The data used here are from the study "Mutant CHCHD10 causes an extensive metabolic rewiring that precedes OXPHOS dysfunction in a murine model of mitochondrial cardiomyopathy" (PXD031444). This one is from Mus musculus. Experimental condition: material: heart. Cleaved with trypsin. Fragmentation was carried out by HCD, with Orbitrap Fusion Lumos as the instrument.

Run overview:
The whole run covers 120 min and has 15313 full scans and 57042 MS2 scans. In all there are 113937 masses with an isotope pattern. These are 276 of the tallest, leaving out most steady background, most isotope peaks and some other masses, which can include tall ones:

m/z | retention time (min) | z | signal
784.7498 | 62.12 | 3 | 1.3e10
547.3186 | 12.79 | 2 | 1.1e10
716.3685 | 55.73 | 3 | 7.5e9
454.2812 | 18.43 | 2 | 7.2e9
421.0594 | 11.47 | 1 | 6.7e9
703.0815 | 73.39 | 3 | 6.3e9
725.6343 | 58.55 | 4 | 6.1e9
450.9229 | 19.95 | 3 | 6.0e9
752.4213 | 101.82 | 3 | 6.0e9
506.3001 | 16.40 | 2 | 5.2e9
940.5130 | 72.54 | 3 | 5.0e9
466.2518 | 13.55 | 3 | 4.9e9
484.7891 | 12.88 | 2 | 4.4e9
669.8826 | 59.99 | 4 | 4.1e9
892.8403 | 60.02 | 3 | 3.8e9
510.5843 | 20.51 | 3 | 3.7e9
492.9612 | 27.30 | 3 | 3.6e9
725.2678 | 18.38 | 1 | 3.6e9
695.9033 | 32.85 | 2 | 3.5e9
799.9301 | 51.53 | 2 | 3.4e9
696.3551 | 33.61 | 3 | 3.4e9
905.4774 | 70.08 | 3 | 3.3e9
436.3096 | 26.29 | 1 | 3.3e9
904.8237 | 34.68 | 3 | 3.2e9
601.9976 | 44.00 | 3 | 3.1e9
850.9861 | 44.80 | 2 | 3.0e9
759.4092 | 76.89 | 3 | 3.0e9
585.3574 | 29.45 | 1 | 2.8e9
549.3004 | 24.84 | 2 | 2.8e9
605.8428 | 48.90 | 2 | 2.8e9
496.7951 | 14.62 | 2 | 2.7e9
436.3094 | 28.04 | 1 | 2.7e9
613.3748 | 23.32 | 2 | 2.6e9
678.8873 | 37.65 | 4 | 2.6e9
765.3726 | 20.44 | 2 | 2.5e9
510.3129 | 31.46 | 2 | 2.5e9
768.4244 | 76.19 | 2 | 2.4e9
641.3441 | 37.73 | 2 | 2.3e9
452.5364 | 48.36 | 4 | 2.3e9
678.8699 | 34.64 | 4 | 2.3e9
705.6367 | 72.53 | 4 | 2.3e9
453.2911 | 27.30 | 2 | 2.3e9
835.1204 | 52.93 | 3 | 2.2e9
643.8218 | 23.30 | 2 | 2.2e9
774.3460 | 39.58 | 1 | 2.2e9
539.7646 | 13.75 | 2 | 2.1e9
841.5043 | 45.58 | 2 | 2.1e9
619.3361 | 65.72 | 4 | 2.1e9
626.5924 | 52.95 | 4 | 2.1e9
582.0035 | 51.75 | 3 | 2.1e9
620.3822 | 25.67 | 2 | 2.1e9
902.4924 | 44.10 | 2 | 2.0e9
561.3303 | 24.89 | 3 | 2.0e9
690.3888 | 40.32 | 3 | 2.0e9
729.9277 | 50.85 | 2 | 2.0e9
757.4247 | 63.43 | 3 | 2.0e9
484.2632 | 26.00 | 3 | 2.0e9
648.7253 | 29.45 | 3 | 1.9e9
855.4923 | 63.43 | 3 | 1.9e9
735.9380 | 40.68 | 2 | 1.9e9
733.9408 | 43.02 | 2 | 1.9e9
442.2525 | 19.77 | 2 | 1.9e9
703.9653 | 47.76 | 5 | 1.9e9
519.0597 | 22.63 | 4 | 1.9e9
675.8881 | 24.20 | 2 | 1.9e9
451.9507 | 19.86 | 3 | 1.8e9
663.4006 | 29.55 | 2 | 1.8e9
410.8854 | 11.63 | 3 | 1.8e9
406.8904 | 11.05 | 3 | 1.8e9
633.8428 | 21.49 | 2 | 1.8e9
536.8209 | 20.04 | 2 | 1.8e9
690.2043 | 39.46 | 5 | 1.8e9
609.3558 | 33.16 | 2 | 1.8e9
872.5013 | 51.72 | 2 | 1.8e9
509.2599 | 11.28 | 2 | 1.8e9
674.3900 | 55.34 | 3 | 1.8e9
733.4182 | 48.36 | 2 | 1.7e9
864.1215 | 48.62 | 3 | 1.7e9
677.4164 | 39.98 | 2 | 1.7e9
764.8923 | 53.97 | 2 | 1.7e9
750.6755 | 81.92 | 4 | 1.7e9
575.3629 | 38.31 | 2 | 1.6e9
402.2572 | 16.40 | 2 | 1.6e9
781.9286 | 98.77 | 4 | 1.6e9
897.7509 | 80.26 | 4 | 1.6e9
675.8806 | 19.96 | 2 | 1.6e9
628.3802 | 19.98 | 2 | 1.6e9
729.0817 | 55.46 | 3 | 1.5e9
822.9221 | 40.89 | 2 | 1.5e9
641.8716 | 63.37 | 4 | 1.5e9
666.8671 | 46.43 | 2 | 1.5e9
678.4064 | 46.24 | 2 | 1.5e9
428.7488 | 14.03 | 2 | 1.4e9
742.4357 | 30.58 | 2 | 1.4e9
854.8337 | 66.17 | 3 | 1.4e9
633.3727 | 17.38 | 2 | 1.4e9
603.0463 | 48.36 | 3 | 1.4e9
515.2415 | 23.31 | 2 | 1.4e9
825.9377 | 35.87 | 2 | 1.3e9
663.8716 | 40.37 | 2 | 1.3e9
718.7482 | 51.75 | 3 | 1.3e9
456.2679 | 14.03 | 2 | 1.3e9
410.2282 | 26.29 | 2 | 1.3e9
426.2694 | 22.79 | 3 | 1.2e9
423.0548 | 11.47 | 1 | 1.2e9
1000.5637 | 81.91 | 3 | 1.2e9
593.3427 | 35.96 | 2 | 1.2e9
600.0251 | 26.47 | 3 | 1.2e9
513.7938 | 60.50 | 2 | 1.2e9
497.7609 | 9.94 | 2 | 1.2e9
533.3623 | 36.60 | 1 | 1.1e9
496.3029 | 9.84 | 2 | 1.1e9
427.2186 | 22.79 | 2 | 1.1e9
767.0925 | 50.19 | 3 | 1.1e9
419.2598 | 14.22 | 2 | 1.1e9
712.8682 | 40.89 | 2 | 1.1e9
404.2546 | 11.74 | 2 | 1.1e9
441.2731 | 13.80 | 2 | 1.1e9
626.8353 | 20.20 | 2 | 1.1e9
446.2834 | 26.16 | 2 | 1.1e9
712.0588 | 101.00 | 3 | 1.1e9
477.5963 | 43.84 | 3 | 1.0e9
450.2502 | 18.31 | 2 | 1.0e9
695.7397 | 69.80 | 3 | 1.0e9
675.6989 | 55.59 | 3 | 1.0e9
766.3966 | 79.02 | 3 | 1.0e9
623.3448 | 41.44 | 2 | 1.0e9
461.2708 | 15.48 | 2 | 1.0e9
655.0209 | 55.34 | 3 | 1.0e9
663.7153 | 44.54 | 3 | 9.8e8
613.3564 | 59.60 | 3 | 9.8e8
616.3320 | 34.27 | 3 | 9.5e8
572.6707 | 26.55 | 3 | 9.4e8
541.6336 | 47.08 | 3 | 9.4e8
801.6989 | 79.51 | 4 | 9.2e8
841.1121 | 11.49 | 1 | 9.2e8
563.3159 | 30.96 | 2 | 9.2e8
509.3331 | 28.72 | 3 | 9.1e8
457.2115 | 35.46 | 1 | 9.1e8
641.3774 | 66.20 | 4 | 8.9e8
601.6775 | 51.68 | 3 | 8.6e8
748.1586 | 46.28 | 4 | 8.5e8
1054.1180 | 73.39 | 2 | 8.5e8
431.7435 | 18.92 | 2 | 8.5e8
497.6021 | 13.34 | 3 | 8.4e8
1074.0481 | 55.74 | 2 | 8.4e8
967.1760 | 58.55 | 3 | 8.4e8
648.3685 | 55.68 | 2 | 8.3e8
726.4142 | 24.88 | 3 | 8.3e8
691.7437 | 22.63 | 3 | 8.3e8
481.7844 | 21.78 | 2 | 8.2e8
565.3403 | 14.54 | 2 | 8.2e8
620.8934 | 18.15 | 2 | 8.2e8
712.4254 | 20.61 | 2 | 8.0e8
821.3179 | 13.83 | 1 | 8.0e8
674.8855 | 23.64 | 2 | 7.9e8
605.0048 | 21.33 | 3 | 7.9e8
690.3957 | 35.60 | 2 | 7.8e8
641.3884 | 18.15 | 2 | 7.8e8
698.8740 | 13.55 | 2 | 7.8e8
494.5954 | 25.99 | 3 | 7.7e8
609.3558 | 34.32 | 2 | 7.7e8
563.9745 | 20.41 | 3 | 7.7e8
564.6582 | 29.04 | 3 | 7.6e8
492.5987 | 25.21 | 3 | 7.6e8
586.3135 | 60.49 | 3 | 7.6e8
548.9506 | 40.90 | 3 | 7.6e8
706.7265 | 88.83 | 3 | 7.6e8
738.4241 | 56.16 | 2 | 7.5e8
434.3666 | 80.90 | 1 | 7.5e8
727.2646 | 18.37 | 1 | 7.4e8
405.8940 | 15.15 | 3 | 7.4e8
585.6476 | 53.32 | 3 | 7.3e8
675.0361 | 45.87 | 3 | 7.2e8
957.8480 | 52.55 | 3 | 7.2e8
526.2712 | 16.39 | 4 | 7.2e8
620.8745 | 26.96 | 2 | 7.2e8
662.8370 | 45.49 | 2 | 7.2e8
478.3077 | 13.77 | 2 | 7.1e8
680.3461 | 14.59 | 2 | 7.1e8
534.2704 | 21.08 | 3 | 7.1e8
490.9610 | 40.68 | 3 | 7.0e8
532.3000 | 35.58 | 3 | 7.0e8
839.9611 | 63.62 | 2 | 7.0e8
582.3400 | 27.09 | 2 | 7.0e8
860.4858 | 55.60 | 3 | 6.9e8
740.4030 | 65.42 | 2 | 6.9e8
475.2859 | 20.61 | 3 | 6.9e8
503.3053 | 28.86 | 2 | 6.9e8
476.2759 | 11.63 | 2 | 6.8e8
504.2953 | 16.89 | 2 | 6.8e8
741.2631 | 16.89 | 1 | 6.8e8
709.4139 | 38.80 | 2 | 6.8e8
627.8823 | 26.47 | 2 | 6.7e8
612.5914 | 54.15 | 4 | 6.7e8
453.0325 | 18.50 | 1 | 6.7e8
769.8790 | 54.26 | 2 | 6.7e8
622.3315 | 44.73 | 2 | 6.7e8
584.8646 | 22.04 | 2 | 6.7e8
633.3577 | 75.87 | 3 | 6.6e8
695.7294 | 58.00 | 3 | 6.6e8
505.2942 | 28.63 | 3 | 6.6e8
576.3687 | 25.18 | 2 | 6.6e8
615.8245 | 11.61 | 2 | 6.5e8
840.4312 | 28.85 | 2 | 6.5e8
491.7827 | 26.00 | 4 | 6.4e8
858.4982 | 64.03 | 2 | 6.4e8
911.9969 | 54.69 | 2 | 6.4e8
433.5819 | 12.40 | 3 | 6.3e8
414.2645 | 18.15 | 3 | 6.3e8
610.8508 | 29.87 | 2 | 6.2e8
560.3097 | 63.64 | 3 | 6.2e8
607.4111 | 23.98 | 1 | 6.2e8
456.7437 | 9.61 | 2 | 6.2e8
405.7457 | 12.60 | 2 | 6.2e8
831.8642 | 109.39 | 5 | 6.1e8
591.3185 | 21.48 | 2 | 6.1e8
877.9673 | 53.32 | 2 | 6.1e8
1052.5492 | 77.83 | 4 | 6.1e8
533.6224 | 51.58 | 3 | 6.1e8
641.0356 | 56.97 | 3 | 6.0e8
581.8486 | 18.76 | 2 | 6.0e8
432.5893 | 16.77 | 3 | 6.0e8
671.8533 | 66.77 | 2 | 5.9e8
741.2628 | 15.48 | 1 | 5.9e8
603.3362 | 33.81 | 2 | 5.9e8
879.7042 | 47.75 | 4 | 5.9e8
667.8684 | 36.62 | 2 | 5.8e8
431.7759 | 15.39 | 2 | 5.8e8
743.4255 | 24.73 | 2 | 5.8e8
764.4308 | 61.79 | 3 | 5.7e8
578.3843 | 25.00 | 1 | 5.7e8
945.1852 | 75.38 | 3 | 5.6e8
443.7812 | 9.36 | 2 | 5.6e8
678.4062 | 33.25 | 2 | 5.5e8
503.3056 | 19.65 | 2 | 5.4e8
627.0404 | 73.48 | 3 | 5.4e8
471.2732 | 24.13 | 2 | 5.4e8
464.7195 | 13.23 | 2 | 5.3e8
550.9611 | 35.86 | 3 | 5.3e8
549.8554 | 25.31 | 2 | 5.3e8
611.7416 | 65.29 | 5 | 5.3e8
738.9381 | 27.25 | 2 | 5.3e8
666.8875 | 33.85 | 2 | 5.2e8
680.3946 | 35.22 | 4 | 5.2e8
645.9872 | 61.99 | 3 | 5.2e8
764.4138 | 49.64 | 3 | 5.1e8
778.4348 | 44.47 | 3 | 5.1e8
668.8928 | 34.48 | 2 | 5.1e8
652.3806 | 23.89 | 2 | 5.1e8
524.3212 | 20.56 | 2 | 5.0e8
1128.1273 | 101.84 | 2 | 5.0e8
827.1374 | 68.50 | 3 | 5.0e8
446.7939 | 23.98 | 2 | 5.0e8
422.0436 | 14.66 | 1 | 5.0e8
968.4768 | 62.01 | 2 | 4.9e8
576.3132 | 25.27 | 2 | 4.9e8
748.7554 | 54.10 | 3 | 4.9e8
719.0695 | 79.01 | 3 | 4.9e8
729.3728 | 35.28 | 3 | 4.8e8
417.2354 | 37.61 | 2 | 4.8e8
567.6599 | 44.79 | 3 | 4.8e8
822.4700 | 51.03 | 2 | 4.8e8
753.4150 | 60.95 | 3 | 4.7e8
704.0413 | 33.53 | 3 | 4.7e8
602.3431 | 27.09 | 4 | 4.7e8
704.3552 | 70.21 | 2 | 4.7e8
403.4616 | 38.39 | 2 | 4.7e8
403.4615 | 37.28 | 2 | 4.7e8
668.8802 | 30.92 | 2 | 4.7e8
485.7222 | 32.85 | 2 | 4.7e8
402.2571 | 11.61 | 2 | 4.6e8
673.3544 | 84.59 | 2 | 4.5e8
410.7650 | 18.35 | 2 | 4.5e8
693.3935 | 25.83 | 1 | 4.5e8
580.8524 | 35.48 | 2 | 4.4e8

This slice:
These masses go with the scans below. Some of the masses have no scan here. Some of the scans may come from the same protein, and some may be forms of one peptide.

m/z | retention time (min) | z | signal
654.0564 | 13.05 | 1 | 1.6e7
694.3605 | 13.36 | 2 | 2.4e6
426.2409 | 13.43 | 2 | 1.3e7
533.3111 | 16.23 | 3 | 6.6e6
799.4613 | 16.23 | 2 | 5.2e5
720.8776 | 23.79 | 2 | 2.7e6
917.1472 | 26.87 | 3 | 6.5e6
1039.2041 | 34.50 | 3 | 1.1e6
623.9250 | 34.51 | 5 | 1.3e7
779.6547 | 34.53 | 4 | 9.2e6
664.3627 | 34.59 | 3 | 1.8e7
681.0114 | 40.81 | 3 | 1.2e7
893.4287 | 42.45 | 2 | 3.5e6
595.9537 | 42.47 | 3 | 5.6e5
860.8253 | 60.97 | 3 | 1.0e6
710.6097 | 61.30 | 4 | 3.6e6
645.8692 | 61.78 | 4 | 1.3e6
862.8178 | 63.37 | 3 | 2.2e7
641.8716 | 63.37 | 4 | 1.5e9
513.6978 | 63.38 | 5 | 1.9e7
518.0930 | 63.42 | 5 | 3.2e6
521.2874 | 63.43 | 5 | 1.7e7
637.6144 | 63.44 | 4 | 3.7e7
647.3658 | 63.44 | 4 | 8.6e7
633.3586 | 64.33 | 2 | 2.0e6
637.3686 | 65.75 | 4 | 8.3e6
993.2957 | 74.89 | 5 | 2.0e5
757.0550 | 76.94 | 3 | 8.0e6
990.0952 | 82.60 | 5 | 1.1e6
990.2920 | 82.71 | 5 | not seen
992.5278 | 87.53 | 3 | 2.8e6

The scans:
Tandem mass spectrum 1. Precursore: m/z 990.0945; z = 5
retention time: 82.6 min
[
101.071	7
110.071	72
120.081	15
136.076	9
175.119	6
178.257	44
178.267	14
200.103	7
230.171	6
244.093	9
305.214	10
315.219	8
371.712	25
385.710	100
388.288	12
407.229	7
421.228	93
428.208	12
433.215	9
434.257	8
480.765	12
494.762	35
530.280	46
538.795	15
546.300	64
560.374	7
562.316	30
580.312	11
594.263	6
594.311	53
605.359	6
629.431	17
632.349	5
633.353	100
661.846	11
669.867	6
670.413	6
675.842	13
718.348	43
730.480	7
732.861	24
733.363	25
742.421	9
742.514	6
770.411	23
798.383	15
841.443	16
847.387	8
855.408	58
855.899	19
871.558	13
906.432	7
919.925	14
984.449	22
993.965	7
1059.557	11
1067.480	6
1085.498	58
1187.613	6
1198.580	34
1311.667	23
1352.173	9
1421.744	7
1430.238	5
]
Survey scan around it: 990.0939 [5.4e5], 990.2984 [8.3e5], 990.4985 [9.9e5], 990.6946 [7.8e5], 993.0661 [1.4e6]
Peptide call: [+304.2071]-EGAAHAFAQYNMDQFTPVK[+304.2071]IEGYDDQVLITEHGDLGNSR as its M+1 isotope
Conf.: almost certain, 98%
Peaks accounted for:
175.119  y1
433.215  y4
546.300  y5
718.348  y7
855.408  y8
428.208  y8(2+)
984.449  y9
1085.498  y10
1198.580  y11
1311.667  y12
1430.238  y23(2+)
434.257  b1
562.316  b3
633.353  b4
770.411  b5
385.710  b5(2+)
841.443  b6
421.228  b6(2+)
494.762  b7(2+)
1059.557  b8
530.280  b8(2+)
1187.613  b9
594.311  b9(2+)
675.842  b10(2+)
732.861  b11(2+)
798.383  b12(2+)
855.899  b13(2+)
919.925  b14(2+)
1067.480  y10-H2O
1421.744  y23-NH3(2+)
847.387  b13-NH3(2+)
605.359  a4
742.421  a5
200.103  int. AQ
244.093  int. DQ
629.431  int. PVK[+304.2071]
730.480  int. TPVK[+304.2071]
742.514  int. PVK[+304.2071]I
871.558  int. PVK[+304.2071]IE
101.071  imm Q
110.071  imm H
120.081  imm F
136.076  imm Y
305.214  intact tag
733.363  b11(2+) 13C

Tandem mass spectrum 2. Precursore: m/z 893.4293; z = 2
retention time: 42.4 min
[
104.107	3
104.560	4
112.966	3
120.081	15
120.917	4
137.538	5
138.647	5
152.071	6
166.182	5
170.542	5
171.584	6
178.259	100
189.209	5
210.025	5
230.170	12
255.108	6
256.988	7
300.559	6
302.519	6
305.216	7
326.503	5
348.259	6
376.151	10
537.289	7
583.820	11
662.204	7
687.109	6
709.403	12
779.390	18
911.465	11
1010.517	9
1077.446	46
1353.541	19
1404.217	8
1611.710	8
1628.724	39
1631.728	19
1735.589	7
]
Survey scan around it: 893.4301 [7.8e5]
Peptide call: [+42.0106]-ADFEDRVSDEEK[+304.2071]
Conf.: almost certain, 99%
Peaks accounted for:
709.403  y3
911.465  y5
583.820  y7(2+)
779.390  y10(2+)
376.151  b3
1077.446  b9
120.081  imm F
305.216  intact tag

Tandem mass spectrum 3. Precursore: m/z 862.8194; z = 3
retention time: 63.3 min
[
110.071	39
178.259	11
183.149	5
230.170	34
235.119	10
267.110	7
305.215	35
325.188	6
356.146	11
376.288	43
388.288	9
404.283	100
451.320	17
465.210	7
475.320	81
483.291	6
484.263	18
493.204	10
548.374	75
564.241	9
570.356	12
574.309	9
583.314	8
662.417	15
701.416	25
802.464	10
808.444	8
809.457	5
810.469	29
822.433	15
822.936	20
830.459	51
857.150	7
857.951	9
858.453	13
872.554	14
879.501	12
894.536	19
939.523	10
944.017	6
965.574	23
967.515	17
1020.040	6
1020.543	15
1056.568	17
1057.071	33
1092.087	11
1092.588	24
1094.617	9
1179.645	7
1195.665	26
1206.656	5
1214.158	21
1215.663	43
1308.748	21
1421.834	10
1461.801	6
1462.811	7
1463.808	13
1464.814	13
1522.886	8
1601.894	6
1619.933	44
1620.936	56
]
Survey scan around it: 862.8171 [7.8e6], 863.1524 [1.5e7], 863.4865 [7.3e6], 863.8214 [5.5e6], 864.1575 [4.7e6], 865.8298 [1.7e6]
Peptide call: [+304.2071]-VAPEEHPTLLTEAPLNPK[+304.2071], carrying a sodium ion in place of a proton (+21.982 Da) at an undetermined site
Conf.: highly likely, 90%
Peaks accounted for:
451.320  y1
548.374  y2
662.417  y3
872.554  y5
1094.617  y7
1195.665  y8
1308.748  y9
1421.834  y10
1522.886  y11
1619.933  y12
810.469  y12(2+)
1056.568  y16(2+)
1092.087  y17(2+)
404.283  b1
475.320  b2
701.416  b4
830.459  b5
967.515  b6
484.263  b6(2+)
583.314  b8(2+)
822.433  b12(2+)
857.951  b13(2+)
1020.040  b16(2+)
574.309  b8-H2O(2+)
376.288  a1
802.464  a5
939.523  a6
857.150  parent-NH3(3+)
235.119  int. HP
267.110  int. EH
325.188  int. PLN
356.146  int. PEE
465.210  int. EHPT
493.204  int. PEEH
110.071  imm H
305.215  intact tag
822.936  b12(2+) 13C
858.453  b13(2+) 13C
1057.071  y16(2+) 13C
1092.588  y17(2+) 13C
1620.936  y12 13C

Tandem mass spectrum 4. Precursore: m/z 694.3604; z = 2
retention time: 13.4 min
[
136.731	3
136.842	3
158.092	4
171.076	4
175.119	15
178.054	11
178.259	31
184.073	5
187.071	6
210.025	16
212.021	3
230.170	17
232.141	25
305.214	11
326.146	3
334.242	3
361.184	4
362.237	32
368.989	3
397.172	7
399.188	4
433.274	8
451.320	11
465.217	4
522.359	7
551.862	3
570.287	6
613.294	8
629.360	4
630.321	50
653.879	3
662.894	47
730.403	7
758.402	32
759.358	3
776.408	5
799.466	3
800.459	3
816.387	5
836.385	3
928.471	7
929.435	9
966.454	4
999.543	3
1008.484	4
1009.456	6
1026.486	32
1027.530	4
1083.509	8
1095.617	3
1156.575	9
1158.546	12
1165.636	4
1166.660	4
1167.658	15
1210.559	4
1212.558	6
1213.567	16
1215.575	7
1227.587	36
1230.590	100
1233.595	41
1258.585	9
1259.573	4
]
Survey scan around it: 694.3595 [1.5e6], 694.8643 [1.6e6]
Peptide call: [+304.2071]-GPP[+15.9949]GEP[+15.9949]GVEGR
Conf.: more likely than not, 75%
Peaks accounted for:
175.119  y1
232.141  y2
361.184  y3
630.321  y6
759.358  y7
816.387  y8
929.435  y9
465.217  y9(2+)
1026.486  y10
362.237  b1
629.360  b4
758.402  b5
928.471  b7
1156.575  b9
158.092  y1-NH3
613.294  y6-NH3
1008.484  y10-H2O
1009.456  y10-NH3
334.242  a1
730.403  a5
397.172  int. PP[+15.9949]GE
399.188  int. EP[+15.9949]GV
305.214  intact tag

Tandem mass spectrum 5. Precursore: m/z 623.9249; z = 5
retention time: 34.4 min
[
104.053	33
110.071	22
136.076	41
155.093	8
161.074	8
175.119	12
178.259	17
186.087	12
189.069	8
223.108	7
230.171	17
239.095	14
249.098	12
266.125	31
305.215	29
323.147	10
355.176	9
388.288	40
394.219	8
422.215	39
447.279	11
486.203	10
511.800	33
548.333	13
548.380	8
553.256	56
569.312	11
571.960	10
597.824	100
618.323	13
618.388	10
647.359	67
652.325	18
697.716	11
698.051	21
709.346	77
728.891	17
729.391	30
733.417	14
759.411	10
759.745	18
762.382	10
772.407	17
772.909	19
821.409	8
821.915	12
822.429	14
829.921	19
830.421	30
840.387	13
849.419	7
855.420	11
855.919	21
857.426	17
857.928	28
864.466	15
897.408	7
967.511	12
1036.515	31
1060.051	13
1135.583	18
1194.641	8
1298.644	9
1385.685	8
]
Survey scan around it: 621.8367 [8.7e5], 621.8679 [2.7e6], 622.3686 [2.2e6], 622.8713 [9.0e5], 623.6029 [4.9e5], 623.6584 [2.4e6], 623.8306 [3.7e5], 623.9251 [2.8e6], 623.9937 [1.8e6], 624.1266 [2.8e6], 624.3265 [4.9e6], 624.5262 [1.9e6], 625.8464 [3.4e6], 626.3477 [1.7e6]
Peptide call: HQGVMVGMGQK[+304.2071]DSYVGDEAQSK[+304.2071]R
Conf.: almost certain, 99%
Peaks accounted for:
175.119  y1
447.279  y5(2+)
511.800  y6(2+)
569.312  y7(2+)
1194.641  y8
597.824  y8(2+)
647.359  y9(2+)
728.891  y10(2+)
772.407  y11(2+)
829.921  y12(2+)
697.716  y13(3+)
759.411  y15(3+)
266.125  b2
323.147  b3
422.215  b4
553.256  b5
652.325  b6
709.346  b7
355.176  b7(2+)
840.387  b8
897.408  b9
729.391  b11(2+)
830.421  b13(2+)
249.098  b2-NH3
821.409  b13-H2O(2+)
394.219  a4
161.074  int. GM-CO
186.087  int. QG
189.069  int. GM
548.333  int. K[+304.2071]D
618.388  int. GQK[+304.2071]
733.417  int. GQK[+304.2071]D
104.053  imm M
110.071  imm H
136.076  imm Y
305.215  intact tag
698.051  y13(3+) 13C
759.745  y15(3+) 13C
772.909  y11(2+) 13C
821.915  b13-H2O(2+) 13C

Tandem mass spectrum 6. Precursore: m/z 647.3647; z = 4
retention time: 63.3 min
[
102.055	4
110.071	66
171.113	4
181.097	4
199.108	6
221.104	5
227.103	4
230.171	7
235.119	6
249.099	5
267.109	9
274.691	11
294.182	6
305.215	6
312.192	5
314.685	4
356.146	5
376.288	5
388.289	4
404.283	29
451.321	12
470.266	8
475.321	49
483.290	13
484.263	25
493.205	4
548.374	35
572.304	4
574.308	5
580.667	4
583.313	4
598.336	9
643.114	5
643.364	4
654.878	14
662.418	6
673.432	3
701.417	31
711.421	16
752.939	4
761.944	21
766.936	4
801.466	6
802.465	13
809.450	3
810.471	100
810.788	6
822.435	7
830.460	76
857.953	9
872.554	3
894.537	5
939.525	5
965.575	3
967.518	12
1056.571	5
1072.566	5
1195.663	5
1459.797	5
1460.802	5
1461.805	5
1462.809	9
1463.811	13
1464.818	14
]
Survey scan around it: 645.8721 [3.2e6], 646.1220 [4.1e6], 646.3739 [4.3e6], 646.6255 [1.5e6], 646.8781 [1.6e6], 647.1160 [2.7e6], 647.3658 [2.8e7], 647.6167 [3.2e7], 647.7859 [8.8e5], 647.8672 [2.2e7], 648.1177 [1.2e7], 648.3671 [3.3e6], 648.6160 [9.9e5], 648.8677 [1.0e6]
The same neutral mass as scan 3, at another charge and at about the same time. Shared peaks include that scan's b13(2+), y1, y2, y3, y5, y8, y12(2+) and y16(2+).
Peptide call: [+304.2071]-VAPEEHPTLLTEAPLNPK[+304.2071] plus a sodium ion in place of a proton (+21.982 Da), site not determined
Conf.: highly likely, 90%
Peaks accounted for:
451.321  y1
548.374  y2
274.691  y2(2+)
662.418  y3
872.554  y5
1195.663  y8
598.336  y8(2+)
654.878  y9(2+)
711.421  y10(2+)
761.944  y11(2+)
810.471  y12(2+)
1056.571  y16(2+)
404.283  b1
475.321  b2
701.417  b4
830.460  b5
967.518  b6
484.263  b6(2+)
583.313  b8(2+)
822.435  b12(2+)
857.953  b13(2+)
752.939  y11-H2O(2+)
801.466  y12-H2O(2+)
574.308  b8-H2O(2+)
376.288  a1
802.465  a5
939.525  a6
643.114  parent-NH3(4+)
171.113  int. PT-CO
181.097  int. PT-H2O
199.108  int. PT
227.103  int. PE
235.119  int. HP
249.099  int. EH-H2O
267.109  int. EH
294.182  int. PTL-H2O
312.192  int. PTL
356.146  int. PEE
493.205  int. PEEH
102.055  imm E
110.071  imm H
305.215  intact tag
643.364  parent-NH3(4+) 13C

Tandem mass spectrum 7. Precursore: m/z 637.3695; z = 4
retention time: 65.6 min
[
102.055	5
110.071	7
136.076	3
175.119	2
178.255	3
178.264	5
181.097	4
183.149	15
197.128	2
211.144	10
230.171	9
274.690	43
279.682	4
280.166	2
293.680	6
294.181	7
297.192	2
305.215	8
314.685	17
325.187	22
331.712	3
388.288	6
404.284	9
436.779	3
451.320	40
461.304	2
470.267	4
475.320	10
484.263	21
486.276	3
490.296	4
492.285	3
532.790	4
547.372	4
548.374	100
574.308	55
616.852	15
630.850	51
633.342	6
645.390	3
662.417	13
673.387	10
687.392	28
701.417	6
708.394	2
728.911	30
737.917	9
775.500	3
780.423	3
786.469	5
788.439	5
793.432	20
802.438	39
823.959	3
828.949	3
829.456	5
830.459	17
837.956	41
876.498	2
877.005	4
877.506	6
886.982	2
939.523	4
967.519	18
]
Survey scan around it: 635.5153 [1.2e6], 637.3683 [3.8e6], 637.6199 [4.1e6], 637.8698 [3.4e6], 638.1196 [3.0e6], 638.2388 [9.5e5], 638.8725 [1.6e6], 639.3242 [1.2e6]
Compared with scan 6, this peptide measures about 39.98 Da lighter. Shared peaks include that scan's b4, b5, b6, b6(2+), y1, y2, y2(2+) and y3. Shifted by that mass, divided by the ion's charge: that scan's b12(2+) to 802.438, b13(2+) to 837.956.
Peptide call: [+304.2071]-VAPEEHPT[-18.0106]LLTEAPLNPK[+304.2071]
Conf.: highly likely, 90%
Peaks accounted for:
451.320  y1
548.374  y2
274.690  y2(2+)
662.417  y3
331.712  y3(2+)
775.500  y4
436.779  y5(2+)
404.284  b1
475.320  b2
701.417  b4
830.459  b5
967.519  b6
484.263  b6(2+)
532.790  b7(2+)
574.308  b8(2+)
630.850  b9(2+)
687.392  b10(2+)
737.917  b11(2+)
802.438  b12(2+)
837.956  b13(2+)
645.390  y3-NH3
728.911  b11-H2O(2+)
793.432  b12-H2O(2+)
828.949  b13-H2O(2+)
939.523  a6
181.097  int. PT[-18.0106]
183.149  int. PL-CO
197.128  int. T[-18.0106]L
211.144  int. PL
294.181  int. PT[-18.0106]L
325.187  int. PLN
102.055  imm E
110.071  imm H
305.215  intact tag
829.456  b13-H2O(2+) 13C

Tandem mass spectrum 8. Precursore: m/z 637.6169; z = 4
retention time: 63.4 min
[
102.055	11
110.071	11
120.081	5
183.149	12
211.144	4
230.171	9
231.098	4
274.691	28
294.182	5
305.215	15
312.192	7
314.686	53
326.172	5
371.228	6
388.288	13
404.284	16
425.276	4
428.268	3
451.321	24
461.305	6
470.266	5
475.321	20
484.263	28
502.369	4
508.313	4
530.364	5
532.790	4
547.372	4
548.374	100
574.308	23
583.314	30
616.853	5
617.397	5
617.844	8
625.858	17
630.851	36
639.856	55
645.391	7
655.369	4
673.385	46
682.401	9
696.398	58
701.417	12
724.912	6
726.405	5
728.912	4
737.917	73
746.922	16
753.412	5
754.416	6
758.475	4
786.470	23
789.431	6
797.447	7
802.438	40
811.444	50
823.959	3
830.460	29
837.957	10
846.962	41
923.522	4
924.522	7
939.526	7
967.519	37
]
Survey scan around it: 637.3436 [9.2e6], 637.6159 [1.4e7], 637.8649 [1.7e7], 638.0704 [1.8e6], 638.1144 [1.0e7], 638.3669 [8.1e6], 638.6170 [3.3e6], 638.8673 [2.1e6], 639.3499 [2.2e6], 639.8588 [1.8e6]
Against scan 7, this peptide measures about 0.99 Da heavier. The peaks in common include scan 7's b4, b5, b6, b6(2+), b7(2+), y1, y2 and y2(2+).
Peptide call: [+304.2071]-VAPEEHPTLLTEAPLN[-17.0265]PK[+304.2071]
Conf.: more likely than not, 75%
Peaks accounted for:
451.321  y1
548.374  y2
274.691  y2(2+)
645.391  y3
758.475  y4
428.268  y5(2+)
404.284  b1
475.321  b2
701.417  b4
830.460  b5
967.519  b6
484.263  b6(2+)
532.790  b7(2+)
583.314  b8(2+)
639.856  b9(2+)
696.398  b10(2+)
746.922  b11(2+)
811.444  b12(2+)
846.962  b13(2+)
530.364  y2-H2O
314.686  y3-NH3(2+)
371.228  y4-NH3(2+)
574.308  b8-H2O(2+)
630.851  b9-H2O(2+)
737.917  b11-H2O(2+)
802.438  b12-H2O(2+)
837.957  b13-H2O(2+)
939.526  a6
183.149  int. PL-CO
211.144  int. PL
231.098  int. TE
294.182  int. PTL-H2O
312.192  int. PTL
425.276  int. PTLL
655.369  int. PTLLTE
102.055  imm E
110.071  imm H
305.215  intact tag

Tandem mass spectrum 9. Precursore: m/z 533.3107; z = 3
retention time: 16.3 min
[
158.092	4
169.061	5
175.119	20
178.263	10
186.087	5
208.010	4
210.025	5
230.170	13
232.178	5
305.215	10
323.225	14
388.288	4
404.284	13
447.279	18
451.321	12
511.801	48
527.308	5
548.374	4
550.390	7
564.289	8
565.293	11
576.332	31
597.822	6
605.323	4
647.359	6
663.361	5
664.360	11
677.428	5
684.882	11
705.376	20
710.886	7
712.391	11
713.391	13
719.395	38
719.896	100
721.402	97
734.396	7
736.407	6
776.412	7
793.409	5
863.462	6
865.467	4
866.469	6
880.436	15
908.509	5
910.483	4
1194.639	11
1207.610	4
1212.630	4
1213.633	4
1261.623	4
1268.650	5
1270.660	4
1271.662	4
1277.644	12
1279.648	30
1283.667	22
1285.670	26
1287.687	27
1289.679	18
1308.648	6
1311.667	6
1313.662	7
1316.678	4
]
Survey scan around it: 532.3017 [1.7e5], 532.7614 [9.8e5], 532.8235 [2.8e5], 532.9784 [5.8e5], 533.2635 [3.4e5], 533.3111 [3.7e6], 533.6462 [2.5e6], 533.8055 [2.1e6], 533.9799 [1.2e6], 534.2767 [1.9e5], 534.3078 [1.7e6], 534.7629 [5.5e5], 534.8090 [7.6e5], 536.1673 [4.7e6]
Relative to scan 5, this peptide measures about 1517.68 Da lighter. Recurring here: that scan's y1, y5(2+), y6(2+), y8 and y8(2+).
Peptide call: [+304.2071]-VGDEAQSK[+304.2071]R
Conf.: almost certain, 98%
Peaks accounted for:
175.119  y1
447.279  y5(2+)
511.801  y6(2+)
1194.639  y8
597.822  y8(2+)
404.284  b1
576.332  b3
705.376  b4
776.412  b5
158.092  y1-NH3
677.428  y3-NH3
527.308  parent-H2O(3+)
305.215  intact tag

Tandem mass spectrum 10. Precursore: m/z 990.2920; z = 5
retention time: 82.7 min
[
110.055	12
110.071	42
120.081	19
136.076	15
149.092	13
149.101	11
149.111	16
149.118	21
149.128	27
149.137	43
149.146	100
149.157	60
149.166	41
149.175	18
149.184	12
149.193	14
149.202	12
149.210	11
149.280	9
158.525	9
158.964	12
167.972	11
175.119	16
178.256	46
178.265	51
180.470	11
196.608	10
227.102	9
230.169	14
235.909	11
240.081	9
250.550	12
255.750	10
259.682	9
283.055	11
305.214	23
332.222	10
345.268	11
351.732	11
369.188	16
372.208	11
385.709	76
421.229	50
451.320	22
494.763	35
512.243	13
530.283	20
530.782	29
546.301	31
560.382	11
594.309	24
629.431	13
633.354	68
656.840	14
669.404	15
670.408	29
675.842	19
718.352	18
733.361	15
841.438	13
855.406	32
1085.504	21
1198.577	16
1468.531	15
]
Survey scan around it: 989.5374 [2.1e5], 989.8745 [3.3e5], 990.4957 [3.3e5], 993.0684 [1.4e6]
Peptide call: [+304.2071]-EGAAHAFAQYN[+0.9840]MDQFTPVK[+304.2071]IEGYDDQVLITEHGDLGNSR as its M+1 isotope
Conf.: more likely than not, 80%
Peaks accounted for:
175.119  y1
546.301  y5
718.352  y7
855.406  y8
1085.504  y10
1198.577  y11
633.354  b4
385.709  b5(2+)
841.438  b6
421.229  b6(2+)
494.763  b7(2+)
530.283  b8(2+)
594.309  b9(2+)
675.842  b10(2+)
733.361  b11(2+)
629.431  int. PVK[+304.2071]
110.071  imm H
120.081  imm F
136.076  imm Y
305.214  intact tag
530.782  b8(2+) 13C

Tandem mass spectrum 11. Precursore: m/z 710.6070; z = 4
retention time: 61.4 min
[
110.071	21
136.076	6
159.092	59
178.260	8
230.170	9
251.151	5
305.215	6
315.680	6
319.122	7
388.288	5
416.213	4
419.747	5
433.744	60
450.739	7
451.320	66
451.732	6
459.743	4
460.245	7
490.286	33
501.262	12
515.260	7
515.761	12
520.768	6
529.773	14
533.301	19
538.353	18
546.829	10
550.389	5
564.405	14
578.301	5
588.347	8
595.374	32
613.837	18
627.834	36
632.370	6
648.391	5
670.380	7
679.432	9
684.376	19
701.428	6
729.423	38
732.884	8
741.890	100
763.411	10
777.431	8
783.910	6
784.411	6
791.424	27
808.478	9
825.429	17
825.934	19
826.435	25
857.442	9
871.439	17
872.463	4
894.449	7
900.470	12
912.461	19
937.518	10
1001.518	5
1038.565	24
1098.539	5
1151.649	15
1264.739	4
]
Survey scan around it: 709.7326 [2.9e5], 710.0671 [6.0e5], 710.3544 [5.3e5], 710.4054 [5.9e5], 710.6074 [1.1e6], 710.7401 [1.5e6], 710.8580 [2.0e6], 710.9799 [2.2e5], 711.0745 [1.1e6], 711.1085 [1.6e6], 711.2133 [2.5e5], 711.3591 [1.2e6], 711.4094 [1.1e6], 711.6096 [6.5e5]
Peptide call: [+304.2071]-AQQMHTGPVLDVC[+57.0215]WSDDGSK[+304.2071]
Conf.: almost certain, 99%
Peaks accounted for:
451.320  y1
538.353  y2
595.374  y3
825.429  y5
912.461  y6
1098.539  y7
632.370  b3
763.411  b4
900.470  b5
450.739  b5(2+)
1001.518  b6
501.262  b6(2+)
529.773  b7(2+)
578.301  b8(2+)
627.834  b9(2+)
684.376  b10(2+)
741.890  b11(2+)
791.424  b12(2+)
871.439  b13(2+)
894.449  y6-H2O
520.768  b7-H2O(2+)
732.884  b11-H2O(2+)
110.071  imm H
159.092  imm W
305.215  intact tag

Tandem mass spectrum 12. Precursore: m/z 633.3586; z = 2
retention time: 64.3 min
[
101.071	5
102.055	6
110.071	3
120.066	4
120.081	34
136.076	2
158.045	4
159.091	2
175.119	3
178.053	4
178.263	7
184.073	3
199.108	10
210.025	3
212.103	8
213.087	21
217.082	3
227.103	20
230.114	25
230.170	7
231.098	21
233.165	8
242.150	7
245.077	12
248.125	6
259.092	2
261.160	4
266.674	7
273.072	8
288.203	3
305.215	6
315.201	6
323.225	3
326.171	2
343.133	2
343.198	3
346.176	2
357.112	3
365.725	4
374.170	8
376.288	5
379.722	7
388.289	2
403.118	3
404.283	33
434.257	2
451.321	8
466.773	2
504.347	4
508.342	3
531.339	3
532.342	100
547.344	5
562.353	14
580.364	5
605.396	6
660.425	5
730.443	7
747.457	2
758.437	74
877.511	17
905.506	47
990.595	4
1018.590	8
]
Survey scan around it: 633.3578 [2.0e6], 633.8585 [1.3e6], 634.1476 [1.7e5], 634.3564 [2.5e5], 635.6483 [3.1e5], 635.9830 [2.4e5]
Peptide call: [+304.2071]-VQPEFLQT
Conf.: almost certain, 99%
Peaks accounted for:
120.066  y1
248.125  y2
404.283  b1
532.342  b2
758.437  b4
905.506  b5
1018.590  b6
102.055  y1-H2O
230.114  y2-H2O
231.098  y2-NH3
343.198  y3-H2O
376.288  a1
504.347  a2
730.443  a4
877.511  a5
990.595  a6
199.108  int. PE-CO
227.103  int. PE
233.165  int. FL-CO
242.150  int. LQ
261.160  int. FL
374.170  int. PEF
101.071  imm Q
120.081  imm F
305.215  intact tag

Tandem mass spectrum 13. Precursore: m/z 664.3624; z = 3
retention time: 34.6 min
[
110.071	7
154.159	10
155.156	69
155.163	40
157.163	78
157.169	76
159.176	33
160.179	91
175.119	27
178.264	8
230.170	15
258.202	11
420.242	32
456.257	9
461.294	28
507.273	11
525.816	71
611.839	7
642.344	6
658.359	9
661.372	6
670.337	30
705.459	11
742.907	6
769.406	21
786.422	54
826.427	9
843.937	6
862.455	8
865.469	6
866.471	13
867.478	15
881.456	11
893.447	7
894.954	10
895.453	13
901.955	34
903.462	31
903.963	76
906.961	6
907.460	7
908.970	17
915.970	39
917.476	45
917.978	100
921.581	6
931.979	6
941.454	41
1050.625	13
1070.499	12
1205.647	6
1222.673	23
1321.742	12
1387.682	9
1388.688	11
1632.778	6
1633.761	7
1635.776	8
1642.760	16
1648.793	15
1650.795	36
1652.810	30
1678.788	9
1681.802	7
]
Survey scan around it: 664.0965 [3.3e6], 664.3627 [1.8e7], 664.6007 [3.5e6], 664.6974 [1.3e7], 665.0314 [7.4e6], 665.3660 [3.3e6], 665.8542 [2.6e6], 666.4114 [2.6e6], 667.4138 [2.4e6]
Peptide call: [+304.2071]-DSYVGDEARSK[+304.2071]R
Conf.: highly likely, 90%
Peaks accounted for:
175.119  y1
921.581  y5
461.294  y5(2+)
1050.625  y6
525.816  y6(2+)
1222.673  y8
611.839  y8(2+)
1321.742  y9
661.372  y9(2+)
742.907  y10(2+)
786.422  y11(2+)
420.242  b1
507.273  b2
670.337  b3
769.406  b4
826.427  b5
941.454  b6
1070.499  b7
908.970  b11(2+)
1205.647  y8-NH3
642.344  a3
658.359  parent-H2O(3+)

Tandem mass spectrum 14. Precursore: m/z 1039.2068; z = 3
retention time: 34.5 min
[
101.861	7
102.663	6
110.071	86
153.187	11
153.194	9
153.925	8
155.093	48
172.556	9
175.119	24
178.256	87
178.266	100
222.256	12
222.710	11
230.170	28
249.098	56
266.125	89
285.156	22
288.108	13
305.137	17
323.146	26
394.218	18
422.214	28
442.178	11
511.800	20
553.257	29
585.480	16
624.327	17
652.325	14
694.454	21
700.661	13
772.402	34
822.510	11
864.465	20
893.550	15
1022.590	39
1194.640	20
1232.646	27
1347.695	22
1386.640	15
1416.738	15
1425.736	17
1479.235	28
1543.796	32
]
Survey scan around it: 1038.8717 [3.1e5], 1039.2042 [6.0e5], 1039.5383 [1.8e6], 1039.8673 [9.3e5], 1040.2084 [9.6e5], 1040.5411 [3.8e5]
Same neutral mass as scan 5, in a different charge state and at about the same time. The peaks in common include scan 5's b3, b4, b5, b6, y1, y6(2+), y8 and y11(2+).
Peptide call: HQGVMVGMGQK[+304.2071]DSYVGDEAQSK[+304.2071]R
Conf.: almost certain, 99%
Peaks accounted for:
175.119  y1
694.454  y3
822.510  y4
893.550  y5
1022.590  y6
511.800  y6(2+)
1194.640  y8
1543.796  y11
772.402  y11(2+)
1232.646  y17(2+)
1347.695  y19(2+)
1425.736  y21(2+)
266.125  b2
323.146  b3
422.214  b4
553.257  b5
652.325  b6
1416.738  y21-H2O(2+)
249.098  b2-NH3
305.137  b3-H2O
394.218  a4
624.327  a6
285.156  int. QGV
110.071  imm H

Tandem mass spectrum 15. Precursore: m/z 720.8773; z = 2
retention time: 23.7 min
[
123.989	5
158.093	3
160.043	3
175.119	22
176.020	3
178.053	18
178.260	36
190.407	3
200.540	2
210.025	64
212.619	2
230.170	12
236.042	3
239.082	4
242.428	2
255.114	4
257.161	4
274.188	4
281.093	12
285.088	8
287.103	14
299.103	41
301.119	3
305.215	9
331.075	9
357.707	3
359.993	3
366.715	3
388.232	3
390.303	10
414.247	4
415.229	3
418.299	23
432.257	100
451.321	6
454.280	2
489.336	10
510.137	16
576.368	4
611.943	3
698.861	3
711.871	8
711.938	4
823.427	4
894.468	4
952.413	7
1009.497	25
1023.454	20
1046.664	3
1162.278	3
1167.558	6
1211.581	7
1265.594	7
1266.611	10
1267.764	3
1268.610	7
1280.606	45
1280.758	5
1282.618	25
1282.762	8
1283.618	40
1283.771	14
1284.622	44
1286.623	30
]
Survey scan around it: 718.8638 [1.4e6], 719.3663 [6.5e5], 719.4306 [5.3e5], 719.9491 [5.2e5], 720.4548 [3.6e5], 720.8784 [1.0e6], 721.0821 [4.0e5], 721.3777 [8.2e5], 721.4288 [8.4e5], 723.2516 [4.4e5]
Peptide call: [+304.2071]-LASC[+57.0215]SADGTVR
Conf.: almost certain, 99%
Peaks accounted for:
175.119  y1
274.188  y2
432.257  y4
952.413  y9
1023.454  y10
418.299  b1
489.336  b2
576.368  b3
823.427  b5
894.468  b6
1009.497  b7
1167.558  b9
158.093  y1-NH3
257.161  y2-NH3
414.247  y4-H2O
415.229  y4-NH3
390.303  a1
711.871  parent-H2O(2+)
305.215  intact tag

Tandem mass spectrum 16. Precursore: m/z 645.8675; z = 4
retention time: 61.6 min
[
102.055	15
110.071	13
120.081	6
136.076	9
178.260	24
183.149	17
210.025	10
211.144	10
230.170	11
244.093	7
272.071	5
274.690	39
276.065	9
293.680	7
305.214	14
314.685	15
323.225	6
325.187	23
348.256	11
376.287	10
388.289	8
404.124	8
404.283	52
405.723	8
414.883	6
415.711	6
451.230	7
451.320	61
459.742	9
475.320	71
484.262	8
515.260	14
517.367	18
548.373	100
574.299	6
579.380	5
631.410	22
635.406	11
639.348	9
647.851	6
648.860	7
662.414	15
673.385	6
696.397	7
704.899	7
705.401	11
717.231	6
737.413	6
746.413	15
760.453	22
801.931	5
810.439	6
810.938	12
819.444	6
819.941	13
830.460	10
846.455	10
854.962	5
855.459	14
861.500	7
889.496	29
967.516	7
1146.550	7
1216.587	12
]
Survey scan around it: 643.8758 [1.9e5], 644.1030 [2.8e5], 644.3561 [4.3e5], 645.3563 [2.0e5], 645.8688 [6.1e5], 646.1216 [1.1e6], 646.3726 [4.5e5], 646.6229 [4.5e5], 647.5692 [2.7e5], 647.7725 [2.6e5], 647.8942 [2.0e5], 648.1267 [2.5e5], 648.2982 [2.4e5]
Relative to scan 6, this peptide measures about 5.99 Da lighter. Recurring here: scan 6's b2, b5, b6, b6(2+), y1, y2, y2(2+) and y3. Shifted by that mass, divided by the ion's charge: scan 6's b12(2+) to 819.444, b13(2+) to 854.962.
Peptide call: [+304.2071]-VAPEEHP[+15.9949]TLLTEAPLNPK[+304.2071]
Conf.: more likely than not, 65%
Peaks accounted for:
451.320  y1
548.373  y2
274.690  y2(2+)
662.414  y3
404.283  b1
475.320  b2
830.460  b5
967.516  b6
484.262  b6(2+)
647.851  b9(2+)
819.444  b12(2+)
854.962  b13(2+)
810.439  b12-H2O(2+)
376.287  a1
183.149  int. PL-CO
211.144  int. PL
325.187  int. PLN
102.055  imm E
110.071  imm H
305.214  intact tag

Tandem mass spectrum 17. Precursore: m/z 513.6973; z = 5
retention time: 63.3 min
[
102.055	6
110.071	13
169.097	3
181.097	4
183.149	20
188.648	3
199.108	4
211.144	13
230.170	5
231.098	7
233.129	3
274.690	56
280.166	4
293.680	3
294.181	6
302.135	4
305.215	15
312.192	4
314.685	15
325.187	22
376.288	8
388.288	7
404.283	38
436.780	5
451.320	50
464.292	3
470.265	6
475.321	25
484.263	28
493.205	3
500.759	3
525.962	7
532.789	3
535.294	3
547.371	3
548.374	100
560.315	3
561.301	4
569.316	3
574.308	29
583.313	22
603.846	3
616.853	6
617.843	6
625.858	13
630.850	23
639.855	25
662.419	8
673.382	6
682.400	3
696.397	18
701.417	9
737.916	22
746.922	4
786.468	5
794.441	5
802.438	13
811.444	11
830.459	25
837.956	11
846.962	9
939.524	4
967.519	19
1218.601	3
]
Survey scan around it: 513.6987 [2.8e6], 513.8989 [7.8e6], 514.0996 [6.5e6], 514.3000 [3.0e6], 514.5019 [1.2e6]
Compared with scan 7, this peptide measures about 18.00 Da heavier. Recurring here: that scan's b6, b6(2+), b7(2+), y1, y2, y2(2+), y3 and y5(2+). Moved by the same mass, divided by the ion's charge: scan 7's b8(2+) to 583.313, b9(2+) to 639.855, b10(2+) to 696.397, b11(2+) to 746.922, b12(2+) to 811.444.
Peptide call: [+304.2071]-VAPEEHPTLLTEAPLNPK[+304.2071]
Conf.: almost certain, 99%
Peaks accounted for:
451.320  y1
548.374  y2
274.690  y2(2+)
662.419  y3
436.780  y5(2+)
404.283  b1
475.321  b2
701.417  b4
830.459  b5
967.519  b6
484.263  b6(2+)
532.789  b7(2+)
583.313  b8(2+)
639.855  b9(2+)
696.397  b10(2+)
746.922  b11(2+)
811.444  b12(2+)
846.962  b13(2+)
574.308  b8-H2O(2+)
630.850  b9-H2O(2+)
737.916  b11-H2O(2+)
802.438  b12-H2O(2+)
837.956  b13-H2O(2+)
376.288  a1
939.524  a6
169.097  int. AP
181.097  int. PT-H2O
183.149  int. PL-CO
199.108  int. PT
211.144  int. PL
231.098  int. TE
294.181  int. PTL-H2O
302.135  int. TEA
312.192  int. PTL
325.187  int. PLN
493.205  int. PEEH
102.055  imm E
110.071  imm H
305.215  intact tag

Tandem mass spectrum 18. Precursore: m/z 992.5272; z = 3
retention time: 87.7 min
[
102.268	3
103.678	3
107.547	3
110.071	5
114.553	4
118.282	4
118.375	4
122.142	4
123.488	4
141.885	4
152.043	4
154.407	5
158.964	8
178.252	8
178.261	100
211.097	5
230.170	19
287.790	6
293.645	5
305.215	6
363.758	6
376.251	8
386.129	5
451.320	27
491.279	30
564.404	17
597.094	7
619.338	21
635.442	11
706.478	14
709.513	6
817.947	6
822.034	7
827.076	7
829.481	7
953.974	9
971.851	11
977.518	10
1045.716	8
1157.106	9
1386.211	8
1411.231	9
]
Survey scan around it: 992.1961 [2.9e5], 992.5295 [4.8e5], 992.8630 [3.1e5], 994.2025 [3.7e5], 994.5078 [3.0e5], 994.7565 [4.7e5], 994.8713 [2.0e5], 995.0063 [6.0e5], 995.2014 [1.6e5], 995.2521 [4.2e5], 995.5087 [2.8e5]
Peptide call: unidentified

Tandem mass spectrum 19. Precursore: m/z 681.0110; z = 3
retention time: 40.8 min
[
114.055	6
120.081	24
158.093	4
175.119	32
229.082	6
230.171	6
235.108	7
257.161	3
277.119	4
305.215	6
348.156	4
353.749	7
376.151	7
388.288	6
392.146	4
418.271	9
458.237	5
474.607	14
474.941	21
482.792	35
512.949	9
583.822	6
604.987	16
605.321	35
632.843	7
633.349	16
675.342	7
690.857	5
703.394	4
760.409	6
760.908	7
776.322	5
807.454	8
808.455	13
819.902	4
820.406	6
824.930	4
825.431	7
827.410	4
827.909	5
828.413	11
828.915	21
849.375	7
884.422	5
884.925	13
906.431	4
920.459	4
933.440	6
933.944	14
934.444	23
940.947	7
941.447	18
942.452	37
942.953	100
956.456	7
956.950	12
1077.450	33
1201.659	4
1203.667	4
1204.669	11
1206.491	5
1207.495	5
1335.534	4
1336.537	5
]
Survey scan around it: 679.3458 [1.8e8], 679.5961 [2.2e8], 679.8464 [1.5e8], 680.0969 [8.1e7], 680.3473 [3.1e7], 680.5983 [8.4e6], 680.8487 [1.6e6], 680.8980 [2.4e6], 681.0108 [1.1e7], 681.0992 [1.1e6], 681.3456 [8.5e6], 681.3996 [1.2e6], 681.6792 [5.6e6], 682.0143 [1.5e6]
Peptide call: [+42.0106]-ADFEDRVSDEEK[+304.2071]VR
Conf.: almost certain, 99%
Peaks accounted for:
175.119  y1
353.749  y3(2+)
418.271  y4(2+)
482.792  y5(2+)
583.822  y7(2+)
604.987  y12(3+)
114.055  b1
229.082  b2
376.151  b3
776.322  b6
1077.450  b9
1206.491  b10
1335.534  b11
884.422  b12(2+)
158.093  y1-NH3
257.161  y2-NH3
760.409  y10-NH3(2+)
824.930  y11-NH3(2+)
348.156  a3
675.342  parent-NH3(3+)
392.146  int. DFE
458.237  int. DRVS
120.081  imm F
305.215  intact tag
605.321  y12(3+) 13C
760.908  y10-NH3(2+) 13C
825.431  y11-NH3(2+) 13C
1207.495  b10 13C
1336.537  b11 13C

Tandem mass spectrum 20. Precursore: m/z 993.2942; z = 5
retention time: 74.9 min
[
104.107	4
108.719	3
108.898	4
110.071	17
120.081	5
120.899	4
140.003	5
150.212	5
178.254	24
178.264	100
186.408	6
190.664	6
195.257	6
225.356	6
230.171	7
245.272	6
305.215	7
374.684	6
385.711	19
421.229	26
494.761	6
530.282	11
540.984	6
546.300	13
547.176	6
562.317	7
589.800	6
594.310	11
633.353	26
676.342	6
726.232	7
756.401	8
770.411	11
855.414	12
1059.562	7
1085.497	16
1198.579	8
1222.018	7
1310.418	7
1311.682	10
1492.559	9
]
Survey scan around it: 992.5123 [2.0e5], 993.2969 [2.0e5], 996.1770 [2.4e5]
Peptide call: [+304.2071]-EGAAHAFAQYNM[+15.9949]DQFTPVK[+304.2071]IEGYDDQVLITEHGDLGNSR as its M+1 isotope
Conf.: more likely than not, 70%
Lower-ranked matches: [+304.2071]-EGAAHAFAQYNMDQFTP[+15.9949]VK[+304.2071]IEGYDDQVLITEHGDLGNSR as its M+1 isotope [less likely, 10%]
Peaks accounted for (first sequence):
546.300  y5
855.414  y8
1085.497  y10
1198.579  y11
562.317  b3
633.353  b4
770.411  b5
385.711  b5(2+)
421.229  b6(2+)
494.761  b7(2+)
1059.562  b8
530.282  b8(2+)
594.310  b9(2+)
110.071  imm H
120.081  imm F
305.215  intact tag

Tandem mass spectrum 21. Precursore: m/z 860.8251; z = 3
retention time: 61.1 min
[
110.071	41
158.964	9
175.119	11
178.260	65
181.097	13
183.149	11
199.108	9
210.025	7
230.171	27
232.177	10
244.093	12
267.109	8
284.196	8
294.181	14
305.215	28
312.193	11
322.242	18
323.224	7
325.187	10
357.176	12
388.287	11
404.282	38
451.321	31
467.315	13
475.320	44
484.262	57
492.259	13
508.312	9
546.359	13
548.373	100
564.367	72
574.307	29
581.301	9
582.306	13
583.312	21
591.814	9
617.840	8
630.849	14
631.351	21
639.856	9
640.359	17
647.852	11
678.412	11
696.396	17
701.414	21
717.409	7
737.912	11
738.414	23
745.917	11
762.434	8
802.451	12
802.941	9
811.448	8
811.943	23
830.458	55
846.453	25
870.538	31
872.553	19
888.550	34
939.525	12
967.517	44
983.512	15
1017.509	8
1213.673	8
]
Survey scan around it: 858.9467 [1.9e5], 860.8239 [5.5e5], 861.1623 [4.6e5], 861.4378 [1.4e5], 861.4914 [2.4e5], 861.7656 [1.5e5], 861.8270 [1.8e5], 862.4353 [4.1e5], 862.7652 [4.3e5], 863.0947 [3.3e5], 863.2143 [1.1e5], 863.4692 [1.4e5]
Against scan 17, this peptide measures about 16.00 Da heavier. Shared peaks include that scan's b5, b6, b6(2+), b8(2+), b9(2+), b10(2+), b12(2+) and y1. Shifted by that mass: scan 17's y2 to 564.367, y3 to 678.412.
Peptide call: [+304.2071]-VAPEEHPTLLTEAPLNP[+15.9949]K[+304.2071]
Conf.: more likely than not, 75%
Peaks accounted for:
451.321  y1
564.367  y2
678.412  y3
888.550  y5
404.282  b1
475.320  b2
701.414  b4
830.458  b5
967.517  b6
484.262  b6(2+)
583.312  b8(2+)
639.856  b9(2+)
696.396  b10(2+)
811.448  b12(2+)
546.359  y2-H2O
574.307  b8-H2O(2+)
630.849  b9-H2O(2+)
737.912  b11-H2O(2+)
939.525  a6
181.097  int. PT-H2O
199.108  int. PT
267.109  int. EH
294.181  int. PTL-H2O
312.193  int. PTL
325.187  int. PLN
110.071  imm H
305.215  intact tag

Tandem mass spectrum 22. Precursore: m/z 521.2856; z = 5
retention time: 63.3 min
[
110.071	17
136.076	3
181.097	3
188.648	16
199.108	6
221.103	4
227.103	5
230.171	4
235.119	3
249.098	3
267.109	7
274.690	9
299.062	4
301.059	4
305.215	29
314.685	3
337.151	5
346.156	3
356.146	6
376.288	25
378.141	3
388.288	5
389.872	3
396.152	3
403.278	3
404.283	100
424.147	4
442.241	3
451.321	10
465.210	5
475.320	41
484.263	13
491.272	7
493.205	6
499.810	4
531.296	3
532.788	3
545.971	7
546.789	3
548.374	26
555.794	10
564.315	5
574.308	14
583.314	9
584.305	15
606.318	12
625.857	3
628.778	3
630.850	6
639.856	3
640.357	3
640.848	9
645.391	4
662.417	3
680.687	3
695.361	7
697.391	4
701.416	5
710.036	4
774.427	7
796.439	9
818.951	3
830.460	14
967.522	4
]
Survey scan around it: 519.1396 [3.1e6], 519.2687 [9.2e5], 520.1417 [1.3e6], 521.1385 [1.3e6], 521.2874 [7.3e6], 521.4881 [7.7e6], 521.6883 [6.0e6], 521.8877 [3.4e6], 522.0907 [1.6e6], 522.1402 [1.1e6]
Compared with scan 17, the neutral mass is about 37.94 Da heavier. The peaks in common include that scan's b6(2+), b7(2+), b8(2+), b9(2+), y1, y2, y2(2+) and y3.
Peptide call: [+304.2071]-VAPEEHPTLLTEAPLNPK[+304.2071] and a calcium ion in place of two protons (+37.947 Da), position not fixed by the fragments
Conf.: highly likely, 90%
Peaks accounted for:
451.321  y1
548.374  y2
274.690  y2(2+)
662.417  y3
555.794  y7(2+)
606.318  y8(2+)
710.036  y16(3+)
404.283  b1
475.320  b2
701.416  b4
830.460  b5
967.522  b6
484.263  b6(2+)
532.788  b7(2+)
583.314  b8(2+)
639.856  b9(2+)
645.391  y3-NH3
546.789  y7-H2O(2+)
574.308  b8-H2O(2+)
630.850  b9-H2O(2+)
376.288  a1
181.097  int. PT-H2O
199.108  int. PT
227.103  int. PE
235.119  int. HP
249.098  int. EH-H2O
267.109  int. EH
356.146  int. PEE
378.141  int. EEH-H2O
396.152  int. EEH
465.210  int. EHPT
493.205  int. PEEH
110.071  imm H
305.215  intact tag
640.357  b9(2+) 13C

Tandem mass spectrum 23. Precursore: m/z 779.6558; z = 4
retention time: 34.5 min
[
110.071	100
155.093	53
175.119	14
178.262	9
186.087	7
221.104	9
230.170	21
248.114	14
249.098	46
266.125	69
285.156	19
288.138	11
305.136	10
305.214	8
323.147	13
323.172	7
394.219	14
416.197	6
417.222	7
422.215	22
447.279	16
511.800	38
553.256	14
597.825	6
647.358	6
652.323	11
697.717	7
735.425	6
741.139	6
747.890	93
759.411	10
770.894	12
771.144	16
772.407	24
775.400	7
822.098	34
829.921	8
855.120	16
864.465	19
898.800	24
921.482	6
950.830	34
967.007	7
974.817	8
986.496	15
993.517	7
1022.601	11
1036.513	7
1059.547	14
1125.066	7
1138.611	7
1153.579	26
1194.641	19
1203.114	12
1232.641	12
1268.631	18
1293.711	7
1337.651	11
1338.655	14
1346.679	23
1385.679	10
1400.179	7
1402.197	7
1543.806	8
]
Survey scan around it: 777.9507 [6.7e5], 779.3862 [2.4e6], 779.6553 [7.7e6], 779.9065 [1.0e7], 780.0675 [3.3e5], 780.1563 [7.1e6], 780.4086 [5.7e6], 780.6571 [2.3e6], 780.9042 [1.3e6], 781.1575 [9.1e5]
Same neutral mass as scan 14, at another charge and at about the same time. Shared peaks include that scan's b6, y1, y6, y6(2+), y8, y11, y11(2+) and y17(2+).
Peptide call: HQGVMVGMGQK[+304.2071]DSYVGDEAQSK[+304.2071]R
Conf.: almost certain, 99%
Peaks accounted for:
175.119  y1
447.279  y5(2+)
1022.601  y6
511.800  y6(2+)
1194.641  y8
597.825  y8(2+)
1293.711  y9
647.358  y9(2+)
1543.806  y11
772.407  y11(2+)
829.921  y12(2+)
697.717  y13(3+)
1138.611  y15(2+)
759.411  y15(3+)
1232.641  y17(2+)
822.098  y17(3+)
855.120  y18(3+)
898.800  y19(3+)
950.830  y21(3+)
993.517  y22(3+)
266.125  b2
323.147  b3
422.215  b4
553.256  b5
652.323  b6
248.114  b2-H2O
249.098  b2-NH3
305.136  b3-H2O
394.219  a4
775.400  parent-NH3(4+)
186.087  int. QG
285.156  int. QGV
288.138  int. GVM
416.197  int. QGVM
110.071  imm H
305.214  intact tag

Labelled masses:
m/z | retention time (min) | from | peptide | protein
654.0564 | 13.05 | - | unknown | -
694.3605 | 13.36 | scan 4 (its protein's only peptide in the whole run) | [+304.2071]-GPP[+15.9949]GEP[+15.9949]GVEGR (uncertain) | C1qc, if the peptide is right (rests on one peptide)
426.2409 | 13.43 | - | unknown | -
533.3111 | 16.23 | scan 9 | [+304.2071]-VGDEAQSK[+304.2071]R | Acta2 (or a close relative)
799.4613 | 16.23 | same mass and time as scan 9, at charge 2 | [+304.2071]-VGDEAQSK[+304.2071]R | Acta2 (or a close relative)
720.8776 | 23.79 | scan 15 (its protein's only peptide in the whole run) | [+304.2071]-LASC[+57.0215]SADGTVR | Strn4 (rests on one peptide)
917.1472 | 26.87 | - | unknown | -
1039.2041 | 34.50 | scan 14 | HQGVMVGMGQK[+304.2071]DSYVGDEAQSK[+304.2071]R | Acta2 (or a close relative)
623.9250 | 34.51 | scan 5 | HQGVMVGMGQK[+304.2071]DSYVGDEAQSK[+304.2071]R | Acta2 (or a close relative)
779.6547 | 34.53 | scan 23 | HQGVMVGMGQK[+304.2071]DSYVGDEAQSK[+304.2071]R | Acta2 (or a close relative)
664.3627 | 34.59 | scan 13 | [+304.2071]-DSYVGDEARSK[+304.2071]R | a variant or close relative of Acta2
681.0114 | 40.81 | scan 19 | [+42.0106]-ADFEDRVSDEEK[+304.2071]VR | Capza1
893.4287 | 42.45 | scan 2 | [+42.0106]-ADFEDRVSDEEK[+304.2071] | Capza1
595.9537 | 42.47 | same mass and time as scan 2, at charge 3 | [+42.0106]-ADFEDRVSDEEK[+304.2071] | Capza1
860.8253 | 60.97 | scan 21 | [+304.2071]-VAPEEHPTLLTEAPLNP[+15.9949]K[+304.2071] (uncertain) | Acta2 (or a close relative), if the peptide is right
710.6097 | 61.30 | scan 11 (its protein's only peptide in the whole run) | [+304.2071]-AQQMHTGPVLDVC[+57.0215]WSDDGSK[+304.2071] | Rae1 (rests on one peptide)
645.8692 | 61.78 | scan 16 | [+304.2071]-VAPEEHP[+15.9949]TLLTEAPLNPK[+304.2071] (uncertain) | Acta2 (or a close relative), if the peptide is right
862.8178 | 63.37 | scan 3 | [+304.2071]-VAPEEHPTLLTEAPLNPK[+304.2071] with a sodium ion in place of a proton (+21.982 Da) (unlocalised) | Acta2 (or a close relative)
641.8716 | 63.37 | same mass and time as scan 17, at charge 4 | [+304.2071]-VAPEEHPTLLTEAPLNPK[+304.2071] | Acta2 (or a close relative)
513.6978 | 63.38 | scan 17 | [+304.2071]-VAPEEHPTLLTEAPLNPK[+304.2071] | Acta2 (or a close relative)
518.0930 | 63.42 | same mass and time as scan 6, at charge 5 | [+304.2071]-VAPEEHPTLLTEAPLNPK[+304.2071] and a sodium ion in place of a proton (+21.982 Da), position not fixed by the fragments | Acta2 (or a close relative)
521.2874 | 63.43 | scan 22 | [+304.2071]-VAPEEHPTLLTEAPLNPK[+304.2071], carrying a calcium ion in place of two protons (+37.947 Da) at an undetermined site | Acta2 (or a close relative)
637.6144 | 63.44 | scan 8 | [+304.2071]-VAPEEHPTLLTEAPLN[-17.0265]PK[+304.2071] (uncertain) | Acta2 (or a close relative), if the peptide is right
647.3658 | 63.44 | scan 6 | [+304.2071]-VAPEEHPTLLTEAPLNPK[+304.2071] and a sodium ion in place of a proton (+21.982 Da), position not fixed by the fragments | Acta2 (or a close relative)
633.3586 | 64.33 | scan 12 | [+304.2071]-VQPEFLQT | Exosc1
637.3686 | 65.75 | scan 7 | [+304.2071]-VAPEEHPT[-18.0106]LLTEAPLNPK[+304.2071] | Acta2 (or a close relative)
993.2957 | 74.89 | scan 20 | [+304.2071]-EGAAHAFAQYNM[+15.9949]DQFTPVK[+304.2071]IEGYDDQVLITEHGDLGNSR as its M+1 isotope (site uncertain) | Capza1
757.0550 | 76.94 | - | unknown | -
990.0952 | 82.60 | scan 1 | [+304.2071]-EGAAHAFAQYNMDQFTPVK[+304.2071]IEGYDDQVLITEHGDLGNSR as its M+1 isotope | Capza1
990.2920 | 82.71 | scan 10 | [+304.2071]-EGAAHAFAQYN[+0.9840]MDQFTPVK[+304.2071]IEGYDDQVLITEHGDLGNSR as its M+1 isotope (uncertain) | Capza1, if the peptide is right
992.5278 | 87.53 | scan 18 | unknown | -

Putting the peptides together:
- Scans 1, 2, 19 and 20: 3 peptides of F-actin-capping protein subunit alpha-1 (Capza1, P47753). These scans cover residues 2-15 and 48-86 of its 286 residues. Scan 10 may belong here too.
- Scans 3, 5, 6, 7, 9, 13, 14, 17, 22 and 23: 4 peptides of Actin, aortic smooth muscle (Acta2, P62737) or of its close relatives. Scans 8, 16 and 21 may belong here too.